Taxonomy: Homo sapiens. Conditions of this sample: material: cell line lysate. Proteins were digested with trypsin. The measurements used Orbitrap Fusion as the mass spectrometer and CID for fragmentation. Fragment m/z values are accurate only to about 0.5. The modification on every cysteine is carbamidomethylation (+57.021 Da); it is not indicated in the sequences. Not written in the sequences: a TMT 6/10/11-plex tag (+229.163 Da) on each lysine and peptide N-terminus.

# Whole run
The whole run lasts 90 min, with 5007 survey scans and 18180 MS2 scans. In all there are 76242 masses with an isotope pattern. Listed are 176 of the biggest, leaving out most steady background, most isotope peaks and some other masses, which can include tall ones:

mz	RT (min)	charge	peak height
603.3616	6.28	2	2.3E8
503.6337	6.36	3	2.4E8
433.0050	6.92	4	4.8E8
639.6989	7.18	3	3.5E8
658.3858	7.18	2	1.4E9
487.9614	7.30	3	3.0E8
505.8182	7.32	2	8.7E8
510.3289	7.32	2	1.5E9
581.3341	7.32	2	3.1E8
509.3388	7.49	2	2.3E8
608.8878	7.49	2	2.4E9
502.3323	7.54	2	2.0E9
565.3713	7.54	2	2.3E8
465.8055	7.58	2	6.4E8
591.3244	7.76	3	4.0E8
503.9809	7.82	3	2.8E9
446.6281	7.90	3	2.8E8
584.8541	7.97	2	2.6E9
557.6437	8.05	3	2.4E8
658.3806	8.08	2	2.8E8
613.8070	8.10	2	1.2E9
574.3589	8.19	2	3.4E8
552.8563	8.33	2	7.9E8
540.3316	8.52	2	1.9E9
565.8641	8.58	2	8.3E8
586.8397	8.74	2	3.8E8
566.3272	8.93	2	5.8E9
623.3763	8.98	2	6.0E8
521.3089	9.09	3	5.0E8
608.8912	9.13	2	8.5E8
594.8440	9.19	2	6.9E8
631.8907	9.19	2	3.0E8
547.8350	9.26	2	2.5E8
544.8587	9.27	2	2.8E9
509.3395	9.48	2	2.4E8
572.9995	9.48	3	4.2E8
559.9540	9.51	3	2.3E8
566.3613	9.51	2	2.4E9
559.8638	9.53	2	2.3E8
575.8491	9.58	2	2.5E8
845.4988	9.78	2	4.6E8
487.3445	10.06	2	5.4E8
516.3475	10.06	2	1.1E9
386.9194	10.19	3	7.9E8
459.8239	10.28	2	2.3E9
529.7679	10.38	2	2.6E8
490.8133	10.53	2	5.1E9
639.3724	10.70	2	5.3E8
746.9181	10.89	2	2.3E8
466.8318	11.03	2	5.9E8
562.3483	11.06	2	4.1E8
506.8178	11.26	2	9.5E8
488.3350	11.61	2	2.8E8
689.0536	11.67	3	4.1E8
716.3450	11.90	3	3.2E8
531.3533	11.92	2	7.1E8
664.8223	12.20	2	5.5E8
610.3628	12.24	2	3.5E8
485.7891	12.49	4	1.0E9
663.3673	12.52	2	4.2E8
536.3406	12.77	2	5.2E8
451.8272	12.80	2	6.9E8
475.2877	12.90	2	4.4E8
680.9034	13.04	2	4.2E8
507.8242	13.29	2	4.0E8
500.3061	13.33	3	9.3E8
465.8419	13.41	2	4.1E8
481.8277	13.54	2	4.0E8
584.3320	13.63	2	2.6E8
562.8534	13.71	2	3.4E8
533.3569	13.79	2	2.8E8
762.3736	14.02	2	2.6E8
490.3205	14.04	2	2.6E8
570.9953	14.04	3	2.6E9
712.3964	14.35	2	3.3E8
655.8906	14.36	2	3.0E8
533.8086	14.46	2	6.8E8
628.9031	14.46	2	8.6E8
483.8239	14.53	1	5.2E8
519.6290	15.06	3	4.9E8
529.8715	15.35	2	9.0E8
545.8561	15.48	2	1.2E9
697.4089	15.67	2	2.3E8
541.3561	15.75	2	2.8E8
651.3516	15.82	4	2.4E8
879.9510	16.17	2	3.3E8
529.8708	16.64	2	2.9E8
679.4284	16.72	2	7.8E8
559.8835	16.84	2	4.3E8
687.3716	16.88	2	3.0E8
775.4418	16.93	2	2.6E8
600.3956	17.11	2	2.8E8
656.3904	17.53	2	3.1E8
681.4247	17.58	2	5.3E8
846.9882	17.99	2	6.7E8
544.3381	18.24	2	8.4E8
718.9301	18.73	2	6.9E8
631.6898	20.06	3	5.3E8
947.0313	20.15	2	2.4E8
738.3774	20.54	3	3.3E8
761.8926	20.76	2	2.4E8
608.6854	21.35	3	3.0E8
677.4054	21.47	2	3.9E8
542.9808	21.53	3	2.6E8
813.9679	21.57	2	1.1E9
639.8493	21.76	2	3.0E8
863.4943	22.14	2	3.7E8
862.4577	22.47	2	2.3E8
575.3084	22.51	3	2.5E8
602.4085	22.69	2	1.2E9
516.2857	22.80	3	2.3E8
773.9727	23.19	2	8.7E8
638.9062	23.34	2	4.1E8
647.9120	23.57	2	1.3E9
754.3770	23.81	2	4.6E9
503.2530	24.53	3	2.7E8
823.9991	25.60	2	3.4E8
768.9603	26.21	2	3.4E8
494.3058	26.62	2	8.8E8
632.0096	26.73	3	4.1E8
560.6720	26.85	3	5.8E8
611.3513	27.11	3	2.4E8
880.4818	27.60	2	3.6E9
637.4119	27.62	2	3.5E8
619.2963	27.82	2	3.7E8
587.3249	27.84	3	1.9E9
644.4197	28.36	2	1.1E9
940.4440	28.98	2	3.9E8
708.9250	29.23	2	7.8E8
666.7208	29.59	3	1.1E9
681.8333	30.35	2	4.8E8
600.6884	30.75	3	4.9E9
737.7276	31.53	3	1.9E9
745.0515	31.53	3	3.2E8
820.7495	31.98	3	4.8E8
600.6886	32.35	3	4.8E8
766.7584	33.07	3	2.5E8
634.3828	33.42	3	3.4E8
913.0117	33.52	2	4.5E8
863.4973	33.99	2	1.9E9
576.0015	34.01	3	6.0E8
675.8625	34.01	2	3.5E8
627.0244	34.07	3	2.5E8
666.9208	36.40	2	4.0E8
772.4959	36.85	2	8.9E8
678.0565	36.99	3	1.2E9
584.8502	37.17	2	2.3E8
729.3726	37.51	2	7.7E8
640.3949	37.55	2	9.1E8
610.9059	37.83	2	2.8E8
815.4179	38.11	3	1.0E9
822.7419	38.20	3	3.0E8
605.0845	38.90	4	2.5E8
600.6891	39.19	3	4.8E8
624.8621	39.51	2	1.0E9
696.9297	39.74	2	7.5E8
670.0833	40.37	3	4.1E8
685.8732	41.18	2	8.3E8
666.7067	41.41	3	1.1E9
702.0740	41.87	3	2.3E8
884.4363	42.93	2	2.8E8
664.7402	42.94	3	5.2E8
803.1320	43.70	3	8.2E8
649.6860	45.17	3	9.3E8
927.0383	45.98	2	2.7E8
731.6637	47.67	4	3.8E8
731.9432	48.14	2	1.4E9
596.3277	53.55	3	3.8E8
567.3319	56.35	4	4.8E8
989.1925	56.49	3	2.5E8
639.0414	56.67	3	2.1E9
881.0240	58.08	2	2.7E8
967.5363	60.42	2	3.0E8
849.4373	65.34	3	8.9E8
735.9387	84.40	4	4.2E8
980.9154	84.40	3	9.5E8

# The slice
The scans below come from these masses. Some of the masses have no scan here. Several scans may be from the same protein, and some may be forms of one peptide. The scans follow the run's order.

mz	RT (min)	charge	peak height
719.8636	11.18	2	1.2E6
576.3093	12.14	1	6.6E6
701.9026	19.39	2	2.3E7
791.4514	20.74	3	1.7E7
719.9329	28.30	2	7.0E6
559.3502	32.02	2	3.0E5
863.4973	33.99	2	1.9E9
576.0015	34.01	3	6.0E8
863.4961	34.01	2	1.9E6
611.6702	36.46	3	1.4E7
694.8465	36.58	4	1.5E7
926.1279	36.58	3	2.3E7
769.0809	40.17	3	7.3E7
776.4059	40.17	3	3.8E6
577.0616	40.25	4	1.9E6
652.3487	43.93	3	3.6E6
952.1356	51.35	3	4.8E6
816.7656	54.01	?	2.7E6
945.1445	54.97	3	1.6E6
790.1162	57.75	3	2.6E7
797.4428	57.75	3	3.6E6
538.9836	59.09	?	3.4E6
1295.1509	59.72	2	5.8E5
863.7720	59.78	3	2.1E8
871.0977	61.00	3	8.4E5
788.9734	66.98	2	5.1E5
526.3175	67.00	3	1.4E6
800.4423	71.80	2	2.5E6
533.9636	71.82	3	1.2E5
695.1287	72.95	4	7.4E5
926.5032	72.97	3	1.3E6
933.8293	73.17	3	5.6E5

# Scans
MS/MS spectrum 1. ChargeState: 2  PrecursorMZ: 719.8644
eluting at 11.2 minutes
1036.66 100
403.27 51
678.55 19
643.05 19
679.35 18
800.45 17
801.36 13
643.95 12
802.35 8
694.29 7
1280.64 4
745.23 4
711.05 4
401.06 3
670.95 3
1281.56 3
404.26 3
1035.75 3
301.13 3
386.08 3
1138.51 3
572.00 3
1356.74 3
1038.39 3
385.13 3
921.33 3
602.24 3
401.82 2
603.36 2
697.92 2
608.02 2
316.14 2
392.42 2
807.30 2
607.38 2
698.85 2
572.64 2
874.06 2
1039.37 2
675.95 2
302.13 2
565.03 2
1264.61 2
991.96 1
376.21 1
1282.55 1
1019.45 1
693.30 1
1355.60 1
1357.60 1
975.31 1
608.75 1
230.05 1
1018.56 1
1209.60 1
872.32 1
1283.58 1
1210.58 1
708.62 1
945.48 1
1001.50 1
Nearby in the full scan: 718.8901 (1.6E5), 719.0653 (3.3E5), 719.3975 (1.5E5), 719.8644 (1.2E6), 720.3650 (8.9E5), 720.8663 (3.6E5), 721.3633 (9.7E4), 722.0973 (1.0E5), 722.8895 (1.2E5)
Match: AYTELNDPMR [99%]
From: Lysine--tRNA ligase (KARS1, Q15046)
Peak annotations:
  301.13 b(1)
  385.13 y(3)-H2O
  386.08 y(3)-NH3
  403.27 y(3)
  404.26 y(3)+i
  694.29 b(4)
  711.05 prec-H2O²⁺
  745.23 y(6)
  921.33 b(6)
  1036.66 b(7)
  1138.51 y(9)

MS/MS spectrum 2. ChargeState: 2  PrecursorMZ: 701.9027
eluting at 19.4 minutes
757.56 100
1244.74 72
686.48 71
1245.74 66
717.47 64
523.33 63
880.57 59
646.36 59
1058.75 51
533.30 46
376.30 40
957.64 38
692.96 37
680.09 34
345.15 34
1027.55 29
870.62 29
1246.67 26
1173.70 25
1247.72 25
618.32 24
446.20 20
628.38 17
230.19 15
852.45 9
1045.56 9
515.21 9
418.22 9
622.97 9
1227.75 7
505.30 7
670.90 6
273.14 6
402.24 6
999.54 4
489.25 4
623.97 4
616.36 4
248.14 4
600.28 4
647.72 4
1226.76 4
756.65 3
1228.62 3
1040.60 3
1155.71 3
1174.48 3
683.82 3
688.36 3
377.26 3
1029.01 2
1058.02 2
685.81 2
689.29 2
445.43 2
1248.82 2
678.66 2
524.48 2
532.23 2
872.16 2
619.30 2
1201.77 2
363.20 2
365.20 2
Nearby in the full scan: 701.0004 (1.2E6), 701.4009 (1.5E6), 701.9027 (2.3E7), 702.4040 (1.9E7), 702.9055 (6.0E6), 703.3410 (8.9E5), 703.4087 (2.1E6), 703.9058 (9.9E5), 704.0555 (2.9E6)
Match: DTSIAYFK [99%]
From: Fermitin family homolog 1 (FERMT1, Q9BQL6)
Peak annotations:
  345.15 b(1)
  376.30 y(1)
  377.26 y(1)+i
  418.22 a(2)
  446.20 b(2)
  515.21 b(3)-H2O
  523.33 y(2)
  524.48 y(2)+i
  533.30 b(3)
  618.32 a(4)
  628.38 b(4)-H2O
  646.36 b(4)
  686.48 y(3)
  692.96 prec-H2O²⁺
  717.47 b(5)
  757.56 y(4)
  870.62 y(5)
  880.57 b(6)
  957.64 y(6)
  999.54 a(7)
  1027.55 b(7)
  1040.60 y(7)-H2O
  1058.75 y(7)

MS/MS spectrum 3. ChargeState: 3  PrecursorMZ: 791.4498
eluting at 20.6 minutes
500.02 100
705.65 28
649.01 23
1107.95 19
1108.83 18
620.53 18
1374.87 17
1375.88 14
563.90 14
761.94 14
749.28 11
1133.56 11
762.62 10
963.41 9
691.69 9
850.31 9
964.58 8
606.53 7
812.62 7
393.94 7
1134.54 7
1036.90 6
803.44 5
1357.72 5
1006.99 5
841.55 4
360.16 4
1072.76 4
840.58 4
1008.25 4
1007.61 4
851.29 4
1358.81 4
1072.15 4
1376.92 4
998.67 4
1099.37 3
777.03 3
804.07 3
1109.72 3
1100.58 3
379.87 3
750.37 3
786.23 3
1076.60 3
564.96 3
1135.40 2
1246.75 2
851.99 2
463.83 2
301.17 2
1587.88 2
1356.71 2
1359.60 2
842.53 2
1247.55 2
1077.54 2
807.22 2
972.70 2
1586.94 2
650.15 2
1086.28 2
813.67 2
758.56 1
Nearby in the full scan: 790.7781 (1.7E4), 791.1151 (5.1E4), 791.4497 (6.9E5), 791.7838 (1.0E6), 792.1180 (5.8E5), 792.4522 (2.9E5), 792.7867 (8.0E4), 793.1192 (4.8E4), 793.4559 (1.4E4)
Match: AGAKPDQIGIITPYEGQR [99%]
From: Regulator of nonsense transcripts 1 (UPF1, Q92900)
Peak annotations:
  301.17 b(1)
  360.16 y(3)
  393.94 b(4)²⁺
  500.02 b(6)²⁺
  563.90 b(7)²⁺
  620.53 b(8)²⁺
  649.01 b(9)²⁺
  691.69 y(17)³⁺
  705.65 b(10)²⁺
  749.28 y(6)
  750.37 y(6)+i
  761.94 b(11)²⁺
  803.44 b(12)-H2O²⁺
  812.62 b(12)²⁺
  850.31 y(7)
  851.29 y(7)+i
  851.99 b(13)-H2O²⁺
  963.41 y(8)
  1006.99 b(15)²⁺
  1008.25 y(16)²⁺
  1076.60 y(9)
  1077.54 y(9)+i
  1133.56 y(10)
  1134.54 y(10)+i
  1246.75 y(11)
  1247.55 y(11)+i
  1357.72 y(12)-NH3
  1358.81 y(12)-NH3+i
  1374.87 y(12)
  1375.88 y(12)+i

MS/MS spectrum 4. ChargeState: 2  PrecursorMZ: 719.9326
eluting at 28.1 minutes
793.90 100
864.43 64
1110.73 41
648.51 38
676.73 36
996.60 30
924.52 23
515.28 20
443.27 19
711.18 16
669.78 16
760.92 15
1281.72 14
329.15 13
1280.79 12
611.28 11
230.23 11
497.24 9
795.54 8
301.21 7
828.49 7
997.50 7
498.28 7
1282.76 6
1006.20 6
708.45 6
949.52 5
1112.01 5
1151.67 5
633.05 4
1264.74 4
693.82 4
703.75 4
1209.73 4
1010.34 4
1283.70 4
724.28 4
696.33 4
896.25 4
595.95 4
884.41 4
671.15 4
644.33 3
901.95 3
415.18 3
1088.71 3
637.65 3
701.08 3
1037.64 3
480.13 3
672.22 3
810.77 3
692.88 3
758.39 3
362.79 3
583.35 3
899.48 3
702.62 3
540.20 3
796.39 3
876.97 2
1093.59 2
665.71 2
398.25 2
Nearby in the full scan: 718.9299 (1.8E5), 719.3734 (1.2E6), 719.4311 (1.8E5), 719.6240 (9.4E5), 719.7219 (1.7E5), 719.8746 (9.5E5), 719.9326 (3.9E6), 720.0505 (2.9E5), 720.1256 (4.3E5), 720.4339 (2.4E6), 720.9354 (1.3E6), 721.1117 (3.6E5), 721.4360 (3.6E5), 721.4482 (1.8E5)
Match: VNPALAELNLR [99%]
From: Ribonuclease inhibitor (RNH1, P13489)
Peak annotations:
  301.21 a(1)
  329.15 b(1)
  415.18 a(2)
  443.27 b(2)
  497.24 y(4)-H2O
  515.28 y(4)
  540.20 b(3)
  583.35 a(4)
  611.28 b(4)
  644.33 y(5)
  711.18 prec-H2O²⁺
  795.54 b(6)
  796.39 b(6)+i
  828.49 y(7)
  899.48 y(8)
  924.52 b(7)
  996.60 y(9)
  997.50 y(9)+i
  1037.64 b(8)
  1093.59 y(10)-NH3
  1110.73 y(10)
  1151.67 b(9)
  1264.74 b(10)

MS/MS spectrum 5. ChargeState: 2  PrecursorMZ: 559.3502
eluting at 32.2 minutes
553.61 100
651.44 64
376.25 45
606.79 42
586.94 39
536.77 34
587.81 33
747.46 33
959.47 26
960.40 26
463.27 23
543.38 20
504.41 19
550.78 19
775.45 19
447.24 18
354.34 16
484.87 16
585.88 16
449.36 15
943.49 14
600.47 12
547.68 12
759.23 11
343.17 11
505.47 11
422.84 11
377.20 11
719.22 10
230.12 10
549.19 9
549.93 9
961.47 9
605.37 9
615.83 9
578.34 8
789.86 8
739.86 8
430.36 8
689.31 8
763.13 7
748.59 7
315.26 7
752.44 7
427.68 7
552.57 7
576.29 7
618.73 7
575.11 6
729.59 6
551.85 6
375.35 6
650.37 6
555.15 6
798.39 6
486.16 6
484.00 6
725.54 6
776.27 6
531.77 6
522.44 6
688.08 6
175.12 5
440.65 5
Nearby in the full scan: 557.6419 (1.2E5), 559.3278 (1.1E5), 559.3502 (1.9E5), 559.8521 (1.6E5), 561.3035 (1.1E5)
Match: LSLGFPVR [90%]
From: Neurotrypsin (PRSS12, P56730)
Peak annotations:
  175.12 y(1)
  315.26 a(1)
  343.17 b(1)
  430.36 b(2)
  543.38 b(3)
  600.47 b(4)
  729.59 b(5)-H2O
  747.46 b(5)
  748.59 b(5)+i
  775.45 y(7)
  776.27 y(7)+i
  943.49 b(7)

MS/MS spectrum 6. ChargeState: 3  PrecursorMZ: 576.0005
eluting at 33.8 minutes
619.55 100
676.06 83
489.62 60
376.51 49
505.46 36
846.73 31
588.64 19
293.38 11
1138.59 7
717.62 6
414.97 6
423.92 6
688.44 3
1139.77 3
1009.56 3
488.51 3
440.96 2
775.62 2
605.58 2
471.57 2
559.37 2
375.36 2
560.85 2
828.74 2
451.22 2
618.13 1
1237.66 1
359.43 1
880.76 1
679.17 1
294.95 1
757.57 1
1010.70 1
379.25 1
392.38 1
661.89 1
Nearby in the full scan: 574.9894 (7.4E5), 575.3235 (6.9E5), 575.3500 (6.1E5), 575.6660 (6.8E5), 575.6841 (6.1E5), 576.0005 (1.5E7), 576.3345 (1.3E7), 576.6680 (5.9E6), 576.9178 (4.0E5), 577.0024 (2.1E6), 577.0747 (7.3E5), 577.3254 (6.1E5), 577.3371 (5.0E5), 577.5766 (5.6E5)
Match: MVVESAYEVIK [99%]
From: L-lactate dehydrogenase B chain (LDHB, P07195)
Peak annotations:
  376.51 y(1)
  414.97 b(6)-H2O²⁺
  423.92 b(6)²⁺
  440.96 y(5)²⁺
  471.57 y(2)-H2O
  489.62 y(2)
  505.46 b(7)²⁺
  559.37 b(3)
  588.64 y(3)
  619.55 b(9)²⁺
  676.06 b(10)²⁺
  688.44 b(4)
  717.62 y(4)
  775.62 b(5)
  846.73 b(6)
  880.76 y(5)
  1009.56 b(7)
  1010.70 b(7)+i
  1138.59 b(8)
  1139.77 b(8)+i

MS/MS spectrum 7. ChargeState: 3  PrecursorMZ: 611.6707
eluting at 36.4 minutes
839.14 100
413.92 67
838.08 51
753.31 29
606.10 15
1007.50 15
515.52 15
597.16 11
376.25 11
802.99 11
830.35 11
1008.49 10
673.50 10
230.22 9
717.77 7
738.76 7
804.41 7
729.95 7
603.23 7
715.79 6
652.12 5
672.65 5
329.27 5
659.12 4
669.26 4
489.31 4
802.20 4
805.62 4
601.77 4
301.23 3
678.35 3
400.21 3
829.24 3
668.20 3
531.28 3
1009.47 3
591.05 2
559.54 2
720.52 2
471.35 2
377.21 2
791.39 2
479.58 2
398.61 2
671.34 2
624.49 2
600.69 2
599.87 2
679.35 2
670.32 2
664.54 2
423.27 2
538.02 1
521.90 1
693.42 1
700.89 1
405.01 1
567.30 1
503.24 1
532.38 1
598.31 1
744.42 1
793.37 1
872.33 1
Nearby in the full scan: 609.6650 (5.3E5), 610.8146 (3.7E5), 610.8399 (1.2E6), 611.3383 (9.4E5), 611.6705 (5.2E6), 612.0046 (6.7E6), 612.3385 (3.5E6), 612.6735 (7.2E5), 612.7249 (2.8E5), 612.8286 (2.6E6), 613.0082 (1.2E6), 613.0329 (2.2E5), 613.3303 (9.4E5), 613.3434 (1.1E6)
Match: VAMFLTDSNNIK plus a sodium ion in place of a proton (+21.982 Da), site not determined [90%]
From: Lysine--tRNA ligase (KARS1, Q15046)
Peak annotations:
  301.23 a(1)
  329.27 b(1)
  376.25 y(1)
  377.21 y(1)+i
  400.21 b(2)
  489.31 y(2)
  515.52 b(7)²⁺
  531.28 b(3)
  532.38 b(3)+i
  606.10 prec-H2O³⁺
  652.12 y(9)²⁺
  678.35 b(4)
  679.35 b(4)+i
  720.52 b(11)-H2O²⁺
  753.31 y(11)²⁺
  791.39 b(5)
  804.41 y(5)

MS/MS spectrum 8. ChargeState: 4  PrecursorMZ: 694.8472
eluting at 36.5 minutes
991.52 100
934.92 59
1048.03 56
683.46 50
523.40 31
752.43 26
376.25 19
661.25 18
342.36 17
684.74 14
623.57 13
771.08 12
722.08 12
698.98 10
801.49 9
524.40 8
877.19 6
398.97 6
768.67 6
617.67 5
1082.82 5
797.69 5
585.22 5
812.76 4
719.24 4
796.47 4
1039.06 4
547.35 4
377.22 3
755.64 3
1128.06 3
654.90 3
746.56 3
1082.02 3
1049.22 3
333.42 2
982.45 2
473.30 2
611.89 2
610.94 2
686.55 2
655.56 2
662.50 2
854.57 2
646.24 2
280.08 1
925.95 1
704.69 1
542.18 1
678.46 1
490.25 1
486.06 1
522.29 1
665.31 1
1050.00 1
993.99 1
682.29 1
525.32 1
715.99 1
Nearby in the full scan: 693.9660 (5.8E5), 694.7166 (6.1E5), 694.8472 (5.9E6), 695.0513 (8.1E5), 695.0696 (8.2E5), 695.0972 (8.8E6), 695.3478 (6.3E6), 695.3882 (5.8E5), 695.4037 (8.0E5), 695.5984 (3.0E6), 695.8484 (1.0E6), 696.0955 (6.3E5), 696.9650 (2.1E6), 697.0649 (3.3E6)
Match: QDPGTELLHCENEDLICFK [99%]
From: Adenosine 5'-monophosphoramidase HINT3 (HINT3, Q9NQE9)
Peak annotations:
  342.36 y(3)²⁺
  376.25 y(1)
  377.22 y(1)+i
  398.97 y(4)²⁺
  523.40 y(2)
  524.40 y(2)+i
  683.46 y(3)
  698.98 y(9)²⁺
  746.56 b(11)-H2O²⁺
  755.64 b(11)²⁺
  796.47 y(4)
  812.76 b(12)²⁺
  877.19 b(13)²⁺

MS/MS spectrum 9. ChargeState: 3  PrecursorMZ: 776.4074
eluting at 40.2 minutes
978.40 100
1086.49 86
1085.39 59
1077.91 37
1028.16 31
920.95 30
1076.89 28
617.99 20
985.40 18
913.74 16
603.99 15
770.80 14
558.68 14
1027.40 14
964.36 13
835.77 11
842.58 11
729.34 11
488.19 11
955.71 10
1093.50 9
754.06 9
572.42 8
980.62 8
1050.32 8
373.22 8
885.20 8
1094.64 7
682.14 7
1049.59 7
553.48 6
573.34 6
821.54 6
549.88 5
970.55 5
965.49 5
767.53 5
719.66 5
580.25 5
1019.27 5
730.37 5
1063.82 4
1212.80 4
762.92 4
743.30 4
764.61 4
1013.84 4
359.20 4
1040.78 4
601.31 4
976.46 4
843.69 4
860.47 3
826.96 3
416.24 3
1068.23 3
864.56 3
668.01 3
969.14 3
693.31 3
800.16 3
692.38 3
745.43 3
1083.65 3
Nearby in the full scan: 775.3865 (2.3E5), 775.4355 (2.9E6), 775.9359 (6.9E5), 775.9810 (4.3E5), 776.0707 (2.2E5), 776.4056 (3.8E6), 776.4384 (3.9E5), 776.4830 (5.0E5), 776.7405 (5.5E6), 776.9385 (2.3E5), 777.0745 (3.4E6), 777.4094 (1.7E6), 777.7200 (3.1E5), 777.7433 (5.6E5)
Match: EELQLLQEQGSYVGEVVR with a sodium ion in place of a proton (+21.982 Da) (unlocalised) [90%]
From: 26S proteasome regulatory subunit 8 (PSMC5, P62195)
Peak annotations:
  359.20 b(1)
  373.22 y(3)
  488.19 b(2)
  601.31 b(3)
  617.99 b(8)²⁺
  729.34 b(4)
  730.37 b(4)+i
  743.30 y(13)²⁺
  754.06 b(11)²⁺
  821.54 y(7)
  835.77 b(12)²⁺
  913.74 b(14)²⁺
  920.95 y(16)²⁺
  978.40 b(15)²⁺
  985.40 y(17)²⁺
  1027.40 b(16)²⁺
  1076.89 b(17)²⁺
  1083.65 b(7)
  1093.50 y(10)
  1094.64 y(10)+i

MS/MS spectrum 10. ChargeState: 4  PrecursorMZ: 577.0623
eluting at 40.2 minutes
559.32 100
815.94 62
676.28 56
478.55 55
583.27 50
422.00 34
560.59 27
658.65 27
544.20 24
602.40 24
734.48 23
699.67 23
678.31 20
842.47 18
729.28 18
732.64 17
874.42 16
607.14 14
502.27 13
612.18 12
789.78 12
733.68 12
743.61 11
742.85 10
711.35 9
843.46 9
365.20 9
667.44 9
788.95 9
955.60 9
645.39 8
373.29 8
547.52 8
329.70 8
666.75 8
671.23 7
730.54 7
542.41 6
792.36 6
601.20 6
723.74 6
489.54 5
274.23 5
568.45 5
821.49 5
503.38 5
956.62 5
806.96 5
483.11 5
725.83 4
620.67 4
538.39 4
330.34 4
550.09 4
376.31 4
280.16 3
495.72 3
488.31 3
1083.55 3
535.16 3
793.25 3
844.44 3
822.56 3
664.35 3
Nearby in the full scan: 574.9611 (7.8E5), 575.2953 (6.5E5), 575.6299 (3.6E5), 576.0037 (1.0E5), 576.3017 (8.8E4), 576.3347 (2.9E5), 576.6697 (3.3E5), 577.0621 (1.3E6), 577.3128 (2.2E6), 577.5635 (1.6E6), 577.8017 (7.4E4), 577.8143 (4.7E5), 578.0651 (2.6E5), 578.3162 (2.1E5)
Compared with scan 9, this peptide measures about 21.98 Da lighter. Recurring here: that scan's b(2), b(3), b(4), b(7), y(3) and y(7). Moved by the same mass, divided by the ion's charge: scan 9's b(11)²⁺ to 742.85, y(13)²⁺ to 732.64.
Match: EELQLLQEQGSYVGEVVR [99%]
From: 26S proteasome regulatory subunit 8 (PSMC5, P62195)
Peak annotations:
  274.23 y(2)
  280.16 y(5)²⁺
  329.70 y(6)²⁺
  365.20 b(4)²⁺
  373.29 y(3)
  422.00 b(5)²⁺
  478.55 b(6)²⁺
  488.31 b(2)
  502.27 y(4)
  503.38 y(4)+i
  547.52 y(10)²⁺
  559.32 y(5)
  583.27 b(3)-H2O
  601.20 b(3)
  612.18 y(11)²⁺
  676.28 y(12)²⁺
  699.67 b(10)²⁺
  711.35 b(4)-H2O
  729.28 b(4)
  732.64 y(13)²⁺
  742.85 b(11)²⁺
  788.95 y(14)²⁺
  821.49 y(7)
  822.56 y(7)+i
  842.47 b(5)
  843.46 b(5)+i
  874.42 b(13)²⁺
  955.60 b(6)
  956.62 b(6)+i
  1083.55 b(7)

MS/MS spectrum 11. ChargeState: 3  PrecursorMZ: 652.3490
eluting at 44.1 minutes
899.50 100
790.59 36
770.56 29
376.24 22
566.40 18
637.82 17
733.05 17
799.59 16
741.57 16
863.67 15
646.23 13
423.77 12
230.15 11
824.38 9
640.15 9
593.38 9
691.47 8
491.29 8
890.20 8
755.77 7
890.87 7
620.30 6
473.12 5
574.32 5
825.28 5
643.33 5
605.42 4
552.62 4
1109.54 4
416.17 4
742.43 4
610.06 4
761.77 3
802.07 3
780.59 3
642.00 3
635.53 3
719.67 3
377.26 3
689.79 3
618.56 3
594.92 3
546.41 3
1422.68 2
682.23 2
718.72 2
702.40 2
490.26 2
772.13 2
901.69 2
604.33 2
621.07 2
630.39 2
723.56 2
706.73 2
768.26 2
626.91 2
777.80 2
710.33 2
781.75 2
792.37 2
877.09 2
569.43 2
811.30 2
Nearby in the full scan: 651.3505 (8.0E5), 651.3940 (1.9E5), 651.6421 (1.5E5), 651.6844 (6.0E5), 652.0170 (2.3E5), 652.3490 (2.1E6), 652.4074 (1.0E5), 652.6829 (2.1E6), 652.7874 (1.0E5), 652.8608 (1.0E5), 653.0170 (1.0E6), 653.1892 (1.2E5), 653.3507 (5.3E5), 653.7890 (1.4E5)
Match: WGTPVPLEGFEDK + a sodium ion in place of a proton (+21.982 Da) (site open) [90%]
From: Methionine--tRNA ligase, cytoplasmic (MARS1, P56192)
Peak annotations:
  376.24 y(1)
  377.26 y(1)+i
  416.17 b(1)
  491.29 y(2)
  566.40 b(8)²⁺
  574.32 b(3)
  593.38 y(8)²⁺
  594.92 b(9)²⁺
  620.30 y(3)
  646.23 prec-H2O³⁺
  691.47 y(10)²⁺
  733.05 b(11)²⁺ or y(11)-H2O²⁺
  741.57 y(11)²⁺
  770.56 y(12)²⁺ or b(5)
  790.59 b(12)²⁺
  824.38 y(5)
  825.28 y(5)+i

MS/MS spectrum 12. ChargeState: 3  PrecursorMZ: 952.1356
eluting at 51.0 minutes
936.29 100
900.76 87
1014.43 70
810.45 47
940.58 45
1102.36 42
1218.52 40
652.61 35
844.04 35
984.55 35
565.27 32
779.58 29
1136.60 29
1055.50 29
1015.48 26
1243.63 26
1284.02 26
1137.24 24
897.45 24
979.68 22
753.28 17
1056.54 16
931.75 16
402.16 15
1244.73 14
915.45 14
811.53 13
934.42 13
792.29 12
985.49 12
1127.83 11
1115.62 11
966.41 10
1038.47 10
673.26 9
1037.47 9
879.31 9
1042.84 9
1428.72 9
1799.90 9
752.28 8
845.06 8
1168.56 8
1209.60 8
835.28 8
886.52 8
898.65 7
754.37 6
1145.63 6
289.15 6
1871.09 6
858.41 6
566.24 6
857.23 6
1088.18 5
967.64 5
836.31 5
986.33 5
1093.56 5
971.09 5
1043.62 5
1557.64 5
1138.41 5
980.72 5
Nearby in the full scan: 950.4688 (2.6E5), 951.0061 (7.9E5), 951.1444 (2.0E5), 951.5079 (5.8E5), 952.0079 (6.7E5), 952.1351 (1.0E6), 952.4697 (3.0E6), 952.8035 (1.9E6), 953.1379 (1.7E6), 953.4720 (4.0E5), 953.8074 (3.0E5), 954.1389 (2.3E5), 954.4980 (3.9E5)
Match: PMFFYVTQGQEEIASSGTSYLNR [98%]
From: Regulator of nonsense transcripts 1 (UPF1, Q92900)
Peak annotations:
  289.15 y(2)
  402.16 y(3)
  565.27 y(4)
  566.24 y(4)+i
  652.61 y(5)
  752.28 b(4)
  753.28 y(6)
  754.37 y(6)+i
  779.58 b(11)²⁺
  792.29 y(7)-H2O
  810.45 y(7)
  811.53 y(7)+i
  844.04 b(12)²⁺
  879.31 y(8)-H2O
  897.45 y(8)
  900.76 b(13)²⁺
  915.45 b(5)
  936.29 b(14)²⁺
  966.41 y(9)-H2O
  979.68 b(15)²⁺
  984.55 y(9)
  985.49 y(9)+i
  1014.43 b(6)
  1015.48 b(6)+i
  1037.47 y(10)-H2O
  1038.47 y(10)-NH3
  1055.50 y(10)
  1056.54 y(10)+i
  1102.36 b(18)²⁺
  1115.62 b(7)
  1136.60 b(19)-H2O²⁺
  1145.63 b(19)²⁺
  1168.56 y(11)
  1243.63 b(8)
  1244.73 b(8)+i
  1284.02 b(21)²⁺
  1428.72 b(10)
  1557.64 b(11)
  1799.90 b(13)
  1871.09 b(14)

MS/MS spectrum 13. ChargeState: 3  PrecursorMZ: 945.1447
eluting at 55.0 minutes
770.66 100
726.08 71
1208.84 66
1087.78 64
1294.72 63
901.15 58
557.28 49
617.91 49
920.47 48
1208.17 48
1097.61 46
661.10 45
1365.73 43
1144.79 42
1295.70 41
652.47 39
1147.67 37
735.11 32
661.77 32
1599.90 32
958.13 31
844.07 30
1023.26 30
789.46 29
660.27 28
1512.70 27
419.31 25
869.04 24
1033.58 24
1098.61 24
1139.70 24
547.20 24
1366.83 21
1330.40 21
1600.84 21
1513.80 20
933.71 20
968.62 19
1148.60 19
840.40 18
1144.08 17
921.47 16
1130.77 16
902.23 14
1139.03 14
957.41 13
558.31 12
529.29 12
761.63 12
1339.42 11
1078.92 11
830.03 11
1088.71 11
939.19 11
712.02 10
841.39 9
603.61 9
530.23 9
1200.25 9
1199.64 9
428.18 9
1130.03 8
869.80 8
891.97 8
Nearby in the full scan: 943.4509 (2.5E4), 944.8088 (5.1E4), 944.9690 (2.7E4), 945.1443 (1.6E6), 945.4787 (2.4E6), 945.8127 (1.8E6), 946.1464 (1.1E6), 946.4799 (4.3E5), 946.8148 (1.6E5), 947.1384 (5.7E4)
Match: VVEPGEQEHSFAFNIMEIQPFR [99%]
From: Semaphorin-7A (SEMA7A, O75326)
Peak annotations:
  419.31 y(3)
  529.29 y(4)-H2O or a(3)
  547.20 y(4)
  557.28 b(3)
  558.31 b(3)+i
  617.91 b(9)²⁺
  660.27 y(5)
  726.08 b(11)-H2O²⁺
  735.11 b(11)²⁺
  761.63 b(12)-H2O²⁺
  770.66 b(12)²⁺
  789.46 y(6)
  840.40 b(6)
  841.39 b(6)+i
  844.07 b(13)²⁺
  869.04 y(14)²⁺
  891.97 b(14)-H2O²⁺
  901.15 b(14)²⁺
  920.47 y(7)
  921.47 y(7)+i
  933.71 y(15)²⁺
  939.19 prec-H2O³⁺
  957.41 b(15)²⁺
  968.62 b(7)
  1023.26 b(16)²⁺
  1033.58 y(8)
  1087.78 b(17)²⁺
  1097.61 b(8)
  1098.61 b(8)+i
  1130.03 y(19)-H2O²⁺
  1139.03 y(19)²⁺
  1144.08 b(18)²⁺
  1147.67 y(9)
  1148.60 y(9)+i
  1208.17 b(19)²⁺
  1294.72 y(10)
  1295.70 y(10)+i
  1330.40 b(21)²⁺
  1365.73 y(11)
  1366.83 y(11)+i
  1512.70 y(12)
  1513.80 y(12)+i
  1599.90 y(13)
  1600.84 y(13)+i

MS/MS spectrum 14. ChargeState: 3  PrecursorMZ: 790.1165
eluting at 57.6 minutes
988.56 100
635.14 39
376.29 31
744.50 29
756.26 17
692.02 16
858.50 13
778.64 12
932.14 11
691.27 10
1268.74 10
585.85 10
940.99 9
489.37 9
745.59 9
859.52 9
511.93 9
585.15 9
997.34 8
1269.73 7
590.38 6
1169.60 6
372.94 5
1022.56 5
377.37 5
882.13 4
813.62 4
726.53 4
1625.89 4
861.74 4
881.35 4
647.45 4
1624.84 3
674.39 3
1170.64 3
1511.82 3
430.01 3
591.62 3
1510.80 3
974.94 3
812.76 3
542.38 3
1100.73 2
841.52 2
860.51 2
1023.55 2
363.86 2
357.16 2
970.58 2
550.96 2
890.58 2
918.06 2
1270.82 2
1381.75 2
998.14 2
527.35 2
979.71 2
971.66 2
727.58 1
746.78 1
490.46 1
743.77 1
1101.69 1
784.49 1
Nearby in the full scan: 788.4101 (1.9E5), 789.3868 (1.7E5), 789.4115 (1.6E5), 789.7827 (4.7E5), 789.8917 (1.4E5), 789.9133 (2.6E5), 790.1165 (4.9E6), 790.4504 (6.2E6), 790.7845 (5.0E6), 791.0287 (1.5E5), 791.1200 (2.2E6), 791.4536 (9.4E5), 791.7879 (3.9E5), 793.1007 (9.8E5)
Match: SPLFGQYFVLENPGTIK [99%]
From: Mitochondrial amidoxime-reducing component 1 (MTARC1, Q5VT66)
Peak annotations:
  372.94 y(5)²⁺
  376.29 y(1)
  377.37 y(1)+i
  489.37 y(2)
  490.46 y(2)+i
  511.93 b(7)²⁺
  527.35 b(3)
  585.15 b(8)²⁺
  590.38 y(3)
  635.14 b(9)²⁺
  647.45 y(4)
  674.39 b(4)
  691.27 b(10)²⁺
  726.53 y(5)-H2O
  727.58 y(5)-H2O+i
  744.50 y(5)
  745.59 y(5)+i
  756.26 b(11)²⁺
  858.50 y(6)
  861.74 b(13)²⁺
  940.99 b(15)²⁺
  970.58 y(7)-NH3
  971.66 y(7)-NH3+i
  997.34 b(16)²⁺
  1022.56 b(7)
  1023.55 b(7)+i
  1100.73 y(8)
  1101.69 y(8)+i
  1169.60 b(8)
  1170.64 b(8)+i
  1268.74 b(9)
  1269.73 b(9)+i
  1381.75 b(10)
  1510.80 b(11)
  1511.82 b(11)+i
  1624.84 b(12)
  1625.89 b(12)+i

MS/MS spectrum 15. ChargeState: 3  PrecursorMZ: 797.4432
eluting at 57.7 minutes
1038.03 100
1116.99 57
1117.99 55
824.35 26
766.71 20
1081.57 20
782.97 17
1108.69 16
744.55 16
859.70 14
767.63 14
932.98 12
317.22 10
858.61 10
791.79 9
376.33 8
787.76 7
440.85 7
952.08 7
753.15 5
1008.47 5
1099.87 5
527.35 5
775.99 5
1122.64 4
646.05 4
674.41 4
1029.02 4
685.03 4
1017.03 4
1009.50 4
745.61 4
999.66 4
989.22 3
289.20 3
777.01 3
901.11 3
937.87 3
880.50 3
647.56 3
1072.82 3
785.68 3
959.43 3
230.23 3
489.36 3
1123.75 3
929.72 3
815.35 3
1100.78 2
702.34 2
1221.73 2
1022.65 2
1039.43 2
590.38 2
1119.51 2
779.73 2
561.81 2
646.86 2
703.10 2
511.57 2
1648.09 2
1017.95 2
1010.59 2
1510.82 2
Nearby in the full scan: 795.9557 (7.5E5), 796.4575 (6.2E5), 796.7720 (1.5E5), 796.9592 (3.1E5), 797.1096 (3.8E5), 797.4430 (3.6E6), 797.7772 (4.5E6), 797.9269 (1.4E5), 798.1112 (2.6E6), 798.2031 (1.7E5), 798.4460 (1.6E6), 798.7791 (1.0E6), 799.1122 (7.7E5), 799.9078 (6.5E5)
Match: no confident match

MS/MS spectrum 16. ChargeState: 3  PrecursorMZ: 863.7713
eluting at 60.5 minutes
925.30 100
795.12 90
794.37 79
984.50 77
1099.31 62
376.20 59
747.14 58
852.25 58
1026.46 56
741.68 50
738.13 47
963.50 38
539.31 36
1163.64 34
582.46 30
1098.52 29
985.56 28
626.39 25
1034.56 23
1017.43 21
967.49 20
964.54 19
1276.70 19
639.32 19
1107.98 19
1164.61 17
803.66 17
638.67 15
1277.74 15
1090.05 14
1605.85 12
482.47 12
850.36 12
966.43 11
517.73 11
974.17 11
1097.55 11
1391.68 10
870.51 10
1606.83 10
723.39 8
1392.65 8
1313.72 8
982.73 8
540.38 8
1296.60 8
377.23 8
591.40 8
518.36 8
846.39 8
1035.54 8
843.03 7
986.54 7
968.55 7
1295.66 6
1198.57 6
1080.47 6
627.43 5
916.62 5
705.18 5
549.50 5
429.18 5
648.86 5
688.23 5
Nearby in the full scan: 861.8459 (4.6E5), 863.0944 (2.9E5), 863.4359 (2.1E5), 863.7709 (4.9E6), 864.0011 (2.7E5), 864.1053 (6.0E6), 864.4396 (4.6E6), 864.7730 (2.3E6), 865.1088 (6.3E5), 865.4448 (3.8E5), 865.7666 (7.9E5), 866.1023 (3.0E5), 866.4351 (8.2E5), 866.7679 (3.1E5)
Match: TAFDDAIAELDTLNEDSYK [99%]
From: 14-3-3 protein gamma (YWHAG, P61981)
Peak annotations:
  376.20 y(1)
  377.23 y(1)+i
  482.47 b(7)²⁺
  539.31 y(2)
  540.38 y(2)+i
  582.46 b(9)²⁺
  626.39 y(3)
  627.43 y(3)+i
  639.32 b(10)²⁺
  723.39 y(4)-H2O
  738.13 b(12)-H2O²⁺
  747.14 b(12)²⁺
  794.37 b(13)-H2O²⁺
  803.66 b(13)²⁺
  850.36 b(6)
  870.51 y(5) or y(13)²⁺
  925.30 b(15)²⁺
  963.50 b(7) or y(15)²⁺
  966.43 y(6)-H2O
  967.49 y(6)-NH3
  968.55 y(6)-NH3+i
  982.73 b(16)²⁺
  984.50 y(6)
  985.56 y(6)+i
  1026.46 b(17)²⁺
  1034.56 b(8)
  1035.54 b(8)+i
  1080.47 y(7)-NH3
  1097.55 y(7)
  1098.52 b(18)-H2O²⁺
  1107.98 b(18)²⁺
  1163.64 b(9)
  1164.61 b(9)+i
  1198.57 y(8)
  1276.70 b(10)
  1277.74 b(10)+i
  1295.66 y(9)-H2O
  1296.60 y(9)-NH3
  1313.72 y(9)
  1391.68 b(11)
  1392.65 b(11)+i
  1605.85 b(13)
  1606.83 b(13)+i

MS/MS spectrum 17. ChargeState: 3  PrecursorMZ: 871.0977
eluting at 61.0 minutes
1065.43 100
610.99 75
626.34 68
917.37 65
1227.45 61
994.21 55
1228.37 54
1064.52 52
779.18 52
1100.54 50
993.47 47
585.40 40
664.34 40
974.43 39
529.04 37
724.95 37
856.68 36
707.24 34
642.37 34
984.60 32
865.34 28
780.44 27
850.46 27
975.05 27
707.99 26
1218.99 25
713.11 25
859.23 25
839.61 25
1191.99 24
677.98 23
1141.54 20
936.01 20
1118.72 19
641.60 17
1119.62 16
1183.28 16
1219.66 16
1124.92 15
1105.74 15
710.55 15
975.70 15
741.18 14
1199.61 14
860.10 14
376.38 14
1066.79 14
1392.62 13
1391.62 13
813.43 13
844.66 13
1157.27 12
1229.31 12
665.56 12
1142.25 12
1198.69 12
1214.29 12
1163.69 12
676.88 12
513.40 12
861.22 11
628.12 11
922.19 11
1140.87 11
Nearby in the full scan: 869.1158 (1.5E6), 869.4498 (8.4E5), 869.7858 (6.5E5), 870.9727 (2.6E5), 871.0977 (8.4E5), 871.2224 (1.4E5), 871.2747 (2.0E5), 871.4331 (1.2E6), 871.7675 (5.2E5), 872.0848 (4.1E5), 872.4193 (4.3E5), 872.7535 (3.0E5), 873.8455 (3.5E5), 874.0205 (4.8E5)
Relative to scan 16, the neutral mass is about 21.98 Da heavier. The peaks in common include that scan's b(6), b(9), b(11), y(1) and y(3). Shifted by that mass, divided by the ion's charge: scan 16's b(15)²⁺ to 936.01, b(16)²⁺ to 993.47, b(18)²⁺ to 1118.72.
Match: TAFDDAIAELDTLNEDSYK plus a sodium ion in place of a proton (+21.982 Da), site not determined [90%]
From: 14-3-3 protein gamma (YWHAG, P61981)
Peak annotations:
  376.38 y(1)
  610.99 y(8)²⁺
  626.34 y(3)
  664.34 b(4)
  724.95 y(10)²⁺
  741.18 y(4)
  779.18 b(5)
  850.46 b(6)
  865.34 prec-H2O³⁺
  917.37 y(14)²⁺
  936.01 b(15)²⁺
  974.43 y(15)²⁺
  984.60 b(16)-H2O²⁺
  993.47 b(16)²⁺
  1105.74 y(17)²⁺
  1118.72 b(18)²⁺
  1141.54 y(18)²⁺
  1163.69 b(9)
  1391.62 b(11)
  1392.62 b(11)+i

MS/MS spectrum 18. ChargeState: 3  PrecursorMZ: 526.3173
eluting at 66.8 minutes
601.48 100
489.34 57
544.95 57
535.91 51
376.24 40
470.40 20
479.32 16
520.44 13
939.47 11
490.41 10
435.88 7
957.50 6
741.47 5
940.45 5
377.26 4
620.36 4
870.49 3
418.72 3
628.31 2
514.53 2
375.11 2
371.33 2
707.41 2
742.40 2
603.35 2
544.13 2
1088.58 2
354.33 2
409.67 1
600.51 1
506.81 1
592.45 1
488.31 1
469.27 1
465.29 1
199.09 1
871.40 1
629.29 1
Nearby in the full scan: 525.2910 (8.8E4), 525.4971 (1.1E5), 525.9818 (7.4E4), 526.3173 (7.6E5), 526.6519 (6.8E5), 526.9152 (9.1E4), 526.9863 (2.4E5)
Match: VADLIESMLK [99%]
From: L-lactate dehydrogenase B chain (LDHB, P07195)
Peak annotations:
  371.33 b(5)²⁺
  376.24 y(1)
  377.26 y(1)+i
  418.72 y(5)²⁺
  435.88 b(6)²⁺
  470.40 b(7)-H2O²⁺
  479.32 b(7)²⁺
  489.34 y(2)
  490.41 y(2)+i
  520.44 prec-H2O³⁺
  535.91 b(8)-H2O²⁺
  544.95 b(8)²⁺
  601.48 b(9)²⁺
  620.36 y(3)
  628.31 b(4)
  629.29 b(4)+i
  707.41 y(4)
  741.47 b(5)
  742.40 b(5)+i
  870.49 b(6)
  871.40 b(6)+i
  939.47 b(7)-H2O
  940.45 b(7)-H2O+i
  957.50 b(7)
  1088.58 b(8)

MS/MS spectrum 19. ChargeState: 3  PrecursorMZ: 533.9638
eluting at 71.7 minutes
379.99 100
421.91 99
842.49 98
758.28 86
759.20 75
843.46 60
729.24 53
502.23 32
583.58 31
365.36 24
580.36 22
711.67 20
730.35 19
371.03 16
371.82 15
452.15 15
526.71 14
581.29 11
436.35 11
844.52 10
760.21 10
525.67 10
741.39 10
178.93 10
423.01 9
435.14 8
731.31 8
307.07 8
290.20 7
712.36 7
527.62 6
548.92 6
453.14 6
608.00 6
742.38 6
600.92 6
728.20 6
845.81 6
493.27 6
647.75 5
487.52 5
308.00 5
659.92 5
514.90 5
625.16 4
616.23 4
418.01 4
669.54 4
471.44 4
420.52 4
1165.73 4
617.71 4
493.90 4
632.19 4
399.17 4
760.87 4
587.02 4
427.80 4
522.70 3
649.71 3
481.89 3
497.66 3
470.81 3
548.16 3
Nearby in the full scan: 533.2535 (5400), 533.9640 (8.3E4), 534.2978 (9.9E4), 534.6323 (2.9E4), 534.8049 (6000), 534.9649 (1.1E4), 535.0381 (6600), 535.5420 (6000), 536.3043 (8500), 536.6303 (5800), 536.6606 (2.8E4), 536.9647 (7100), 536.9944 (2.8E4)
Match: WAELLPLLQQC [99%]
From: Ribonuclease inhibitor (RNH1, P13489)
Peak annotations:
  178.93 y(1)
  307.07 y(2)
  365.36 b(4)²⁺
  418.01 y(3)-NH3
  421.91 b(5)²⁺
  435.14 y(3)
  526.71 b(7)²⁺
  548.16 y(4)
  583.58 b(8)²⁺
  616.23 b(3)
  711.67 b(10)²⁺
  729.24 b(4)
  730.35 b(4)+i
  758.28 y(6)
  842.49 b(5)
  843.46 b(5)+i
  1165.73 b(8)

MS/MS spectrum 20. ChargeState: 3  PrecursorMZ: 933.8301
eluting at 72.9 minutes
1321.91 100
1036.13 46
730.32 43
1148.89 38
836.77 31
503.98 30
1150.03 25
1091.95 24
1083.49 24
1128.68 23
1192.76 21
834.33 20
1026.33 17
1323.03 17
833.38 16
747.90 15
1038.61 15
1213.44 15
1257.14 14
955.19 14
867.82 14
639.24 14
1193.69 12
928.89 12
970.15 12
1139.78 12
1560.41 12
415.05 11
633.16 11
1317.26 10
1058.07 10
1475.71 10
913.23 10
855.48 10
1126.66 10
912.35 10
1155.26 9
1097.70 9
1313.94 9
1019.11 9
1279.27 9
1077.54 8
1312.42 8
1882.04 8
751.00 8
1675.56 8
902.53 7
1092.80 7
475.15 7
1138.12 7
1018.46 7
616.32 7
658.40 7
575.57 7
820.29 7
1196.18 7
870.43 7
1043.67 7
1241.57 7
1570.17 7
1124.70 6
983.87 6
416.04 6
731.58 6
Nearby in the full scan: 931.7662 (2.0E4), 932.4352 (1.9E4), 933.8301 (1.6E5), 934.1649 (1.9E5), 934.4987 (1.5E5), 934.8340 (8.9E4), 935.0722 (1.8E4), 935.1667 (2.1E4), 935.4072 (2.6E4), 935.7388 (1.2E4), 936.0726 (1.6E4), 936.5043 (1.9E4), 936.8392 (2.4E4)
Match: no confident match

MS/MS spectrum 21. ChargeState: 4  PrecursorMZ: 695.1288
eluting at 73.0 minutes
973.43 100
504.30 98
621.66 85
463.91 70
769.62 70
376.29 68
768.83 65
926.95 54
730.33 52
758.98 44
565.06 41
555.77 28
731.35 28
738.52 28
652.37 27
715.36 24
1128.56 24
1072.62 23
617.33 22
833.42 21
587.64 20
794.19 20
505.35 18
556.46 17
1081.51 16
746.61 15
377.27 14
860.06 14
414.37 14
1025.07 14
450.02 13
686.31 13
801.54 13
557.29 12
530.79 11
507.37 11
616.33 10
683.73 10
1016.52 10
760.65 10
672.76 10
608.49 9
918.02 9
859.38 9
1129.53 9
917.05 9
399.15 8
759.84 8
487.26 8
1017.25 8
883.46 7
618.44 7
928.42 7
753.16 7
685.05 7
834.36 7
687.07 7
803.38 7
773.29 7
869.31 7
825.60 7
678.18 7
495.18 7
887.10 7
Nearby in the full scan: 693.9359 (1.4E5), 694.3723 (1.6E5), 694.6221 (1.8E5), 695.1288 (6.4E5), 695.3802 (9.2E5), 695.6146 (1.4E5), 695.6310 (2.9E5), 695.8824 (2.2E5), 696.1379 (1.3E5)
Match: GESLNPVSDLFSELNISEIQK [99%]
From: Protein bicaudal D homolog 1 (BICD1, Q96G01)
Peak annotations:
  376.29 y(1)
  377.27 y(1)+i
  487.26 y(2)-NH3
  504.30 y(2)
  505.35 y(2)+i
  530.79 y(7)²⁺
  616.33 b(4)
  617.33 y(3)
  618.44 y(3)+i
  621.66 b(10)²⁺
  730.33 b(5)
  731.35 b(5)+i
  738.52 b(12)²⁺
  768.83 y(11)²⁺
  803.38 b(13)²⁺
  825.60 y(12)²⁺
  833.42 y(5)
  834.36 y(5)+i
  859.38 b(14)²⁺
  883.46 y(13)²⁺
  926.95 y(14)²⁺
  973.43 b(16)²⁺
  1016.52 b(17)²⁺
  1081.51 y(17)²⁺ or b(18)²⁺
  1128.56 b(9)
  1129.53 b(9)+i

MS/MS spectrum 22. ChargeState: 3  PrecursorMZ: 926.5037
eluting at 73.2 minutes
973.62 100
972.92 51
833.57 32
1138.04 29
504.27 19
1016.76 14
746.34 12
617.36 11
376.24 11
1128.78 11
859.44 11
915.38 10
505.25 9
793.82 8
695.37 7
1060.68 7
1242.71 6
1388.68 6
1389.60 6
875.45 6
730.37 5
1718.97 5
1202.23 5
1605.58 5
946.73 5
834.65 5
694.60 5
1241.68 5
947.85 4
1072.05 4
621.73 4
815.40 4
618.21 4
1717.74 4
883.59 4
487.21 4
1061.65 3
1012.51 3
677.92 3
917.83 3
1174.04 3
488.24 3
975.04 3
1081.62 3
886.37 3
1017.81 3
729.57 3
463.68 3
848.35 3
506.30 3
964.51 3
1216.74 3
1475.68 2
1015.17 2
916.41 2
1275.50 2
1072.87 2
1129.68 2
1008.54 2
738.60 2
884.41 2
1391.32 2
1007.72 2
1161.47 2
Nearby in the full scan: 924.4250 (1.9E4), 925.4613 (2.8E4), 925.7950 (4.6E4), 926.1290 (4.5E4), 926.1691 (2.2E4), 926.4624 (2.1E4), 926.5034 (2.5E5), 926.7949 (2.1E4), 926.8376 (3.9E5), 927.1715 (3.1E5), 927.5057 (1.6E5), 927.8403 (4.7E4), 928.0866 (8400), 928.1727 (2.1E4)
Same neutral mass as scan 21, at another charge and at about the same time. Shared peaks include that scan's b(5), b(12)²⁺, b(14)²⁺, b(17)²⁺, y(1), y(2), y(3) and y(5).
Match: GESLNPVSDLFSELNISEIQK [99%]
From: Protein bicaudal D homolog 1 (BICD1, Q96G01)
Peak annotations:
  376.24 y(1)
  487.21 y(2)-NH3
  504.27 y(2)
  617.36 y(3)
  618.21 y(3)+i
  730.37 b(5)
  738.60 b(12)²⁺
  746.34 y(4)
  793.82 b(13)-H2O²⁺
  815.40 y(5)-H2O
  833.57 y(5)
  834.65 y(5)+i
  859.44 b(14)²⁺
  946.73 y(6)
  972.92 b(16)²⁺
  1016.76 b(17)²⁺
  1060.68 y(7)
  1061.65 y(7)+i
  1072.05 b(18)-H2O²⁺
  1128.78 b(19)-H2O²⁺ or b(9)
  1138.04 y(18)²⁺ or b(19)²⁺
  1241.68 b(10)
  1388.68 b(11)
  1389.60 b(11)+i
  1475.68 b(12)
  1717.74 b(14)

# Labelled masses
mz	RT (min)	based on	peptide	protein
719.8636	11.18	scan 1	AYTELNDPMR	KARS1
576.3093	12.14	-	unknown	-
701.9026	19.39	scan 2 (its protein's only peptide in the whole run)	DTSIAYFK	FERMT1 (rests on one peptide)
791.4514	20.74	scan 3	AGAKPDQIGIITPYEGQR	UPF1
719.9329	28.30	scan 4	VNPALAELNLR	RNH1
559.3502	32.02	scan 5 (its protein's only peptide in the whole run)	LSLGFPVR	PRSS12 (rests on one peptide)
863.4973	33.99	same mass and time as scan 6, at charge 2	MVVESAYEVIK	LDHB
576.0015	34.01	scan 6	MVVESAYEVIK	LDHB
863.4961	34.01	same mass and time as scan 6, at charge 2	MVVESAYEVIK	LDHB
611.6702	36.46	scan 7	VAMFLTDSNNIK with a sodium ion in place of a proton (+21.982 Da); the site is not settled	KARS1
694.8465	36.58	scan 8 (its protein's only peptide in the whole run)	QDPGTELLHCENEDLICFK	HINT3 (rests on one peptide)
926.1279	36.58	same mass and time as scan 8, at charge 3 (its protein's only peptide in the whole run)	QDPGTELLHCENEDLICFK	HINT3 (rests on one peptide)
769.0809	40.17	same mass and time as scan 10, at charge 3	EELQLLQEQGSYVGEVVR	PSMC5
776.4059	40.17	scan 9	EELQLLQEQGSYVGEVVR and a sodium ion in place of a proton (+21.982 Da), position not fixed by the fragments	PSMC5
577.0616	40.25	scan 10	EELQLLQEQGSYVGEVVR	PSMC5
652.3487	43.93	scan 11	WGTPVPLEGFEDK and a sodium ion in place of a proton (+21.982 Da), position not fixed by the fragments	MARS1
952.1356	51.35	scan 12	PMFFYVTQGQEEIASSGTSYLNR	UPF1
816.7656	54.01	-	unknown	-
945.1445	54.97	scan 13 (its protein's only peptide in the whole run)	VVEPGEQEHSFAFNIMEIQPFR	SEMA7A (rests on one peptide)
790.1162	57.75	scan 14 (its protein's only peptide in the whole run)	SPLFGQYFVLENPGTIK	MTARC1 (rests on one peptide)
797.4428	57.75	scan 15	unknown	-
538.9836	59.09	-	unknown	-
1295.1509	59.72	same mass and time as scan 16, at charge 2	TAFDDAIAELDTLNEDSYK	YWHAG
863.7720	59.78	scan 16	TAFDDAIAELDTLNEDSYK	YWHAG
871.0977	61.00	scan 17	TAFDDAIAELDTLNEDSYK plus a sodium ion in place of a proton (+21.982 Da), site not determined	YWHAG
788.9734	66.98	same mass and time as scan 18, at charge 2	VADLIESMLK	LDHB
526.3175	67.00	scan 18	VADLIESMLK	LDHB
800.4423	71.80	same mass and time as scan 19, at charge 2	WAELLPLLQQC	RNH1
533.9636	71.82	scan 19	WAELLPLLQQC	RNH1
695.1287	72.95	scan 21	GESLNPVSDLFSELNISEIQK	BICD1
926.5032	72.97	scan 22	GESLNPVSDLFSELNISEIQK	BICD1
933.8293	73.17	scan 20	unknown	-

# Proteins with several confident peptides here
- Scans 1 and 7: 2 peptides of Lysine--tRNA ligase (KARS1, Q15046). These scans cover residues 498-507 and 554-565 of its 597 residues.
- Scans 3 and 12: 2 peptides of Regulator of nonsense transcripts 1 (UPF1, Q92900). These scans cover residues 756-778 and 794-811 of its 1129 residues.
- Scans 4 and 19: 2 peptides of Ribonuclease inhibitor (RNH1, P13489). These scans cover residues 20-30 and 54-64 of its 461 residues.
- Scans 6 and 18: 2 peptides of L-lactate dehydrogenase B chain (LDHB, P07195). These scans cover residues 234-244 and 257-266 of its 334 residues.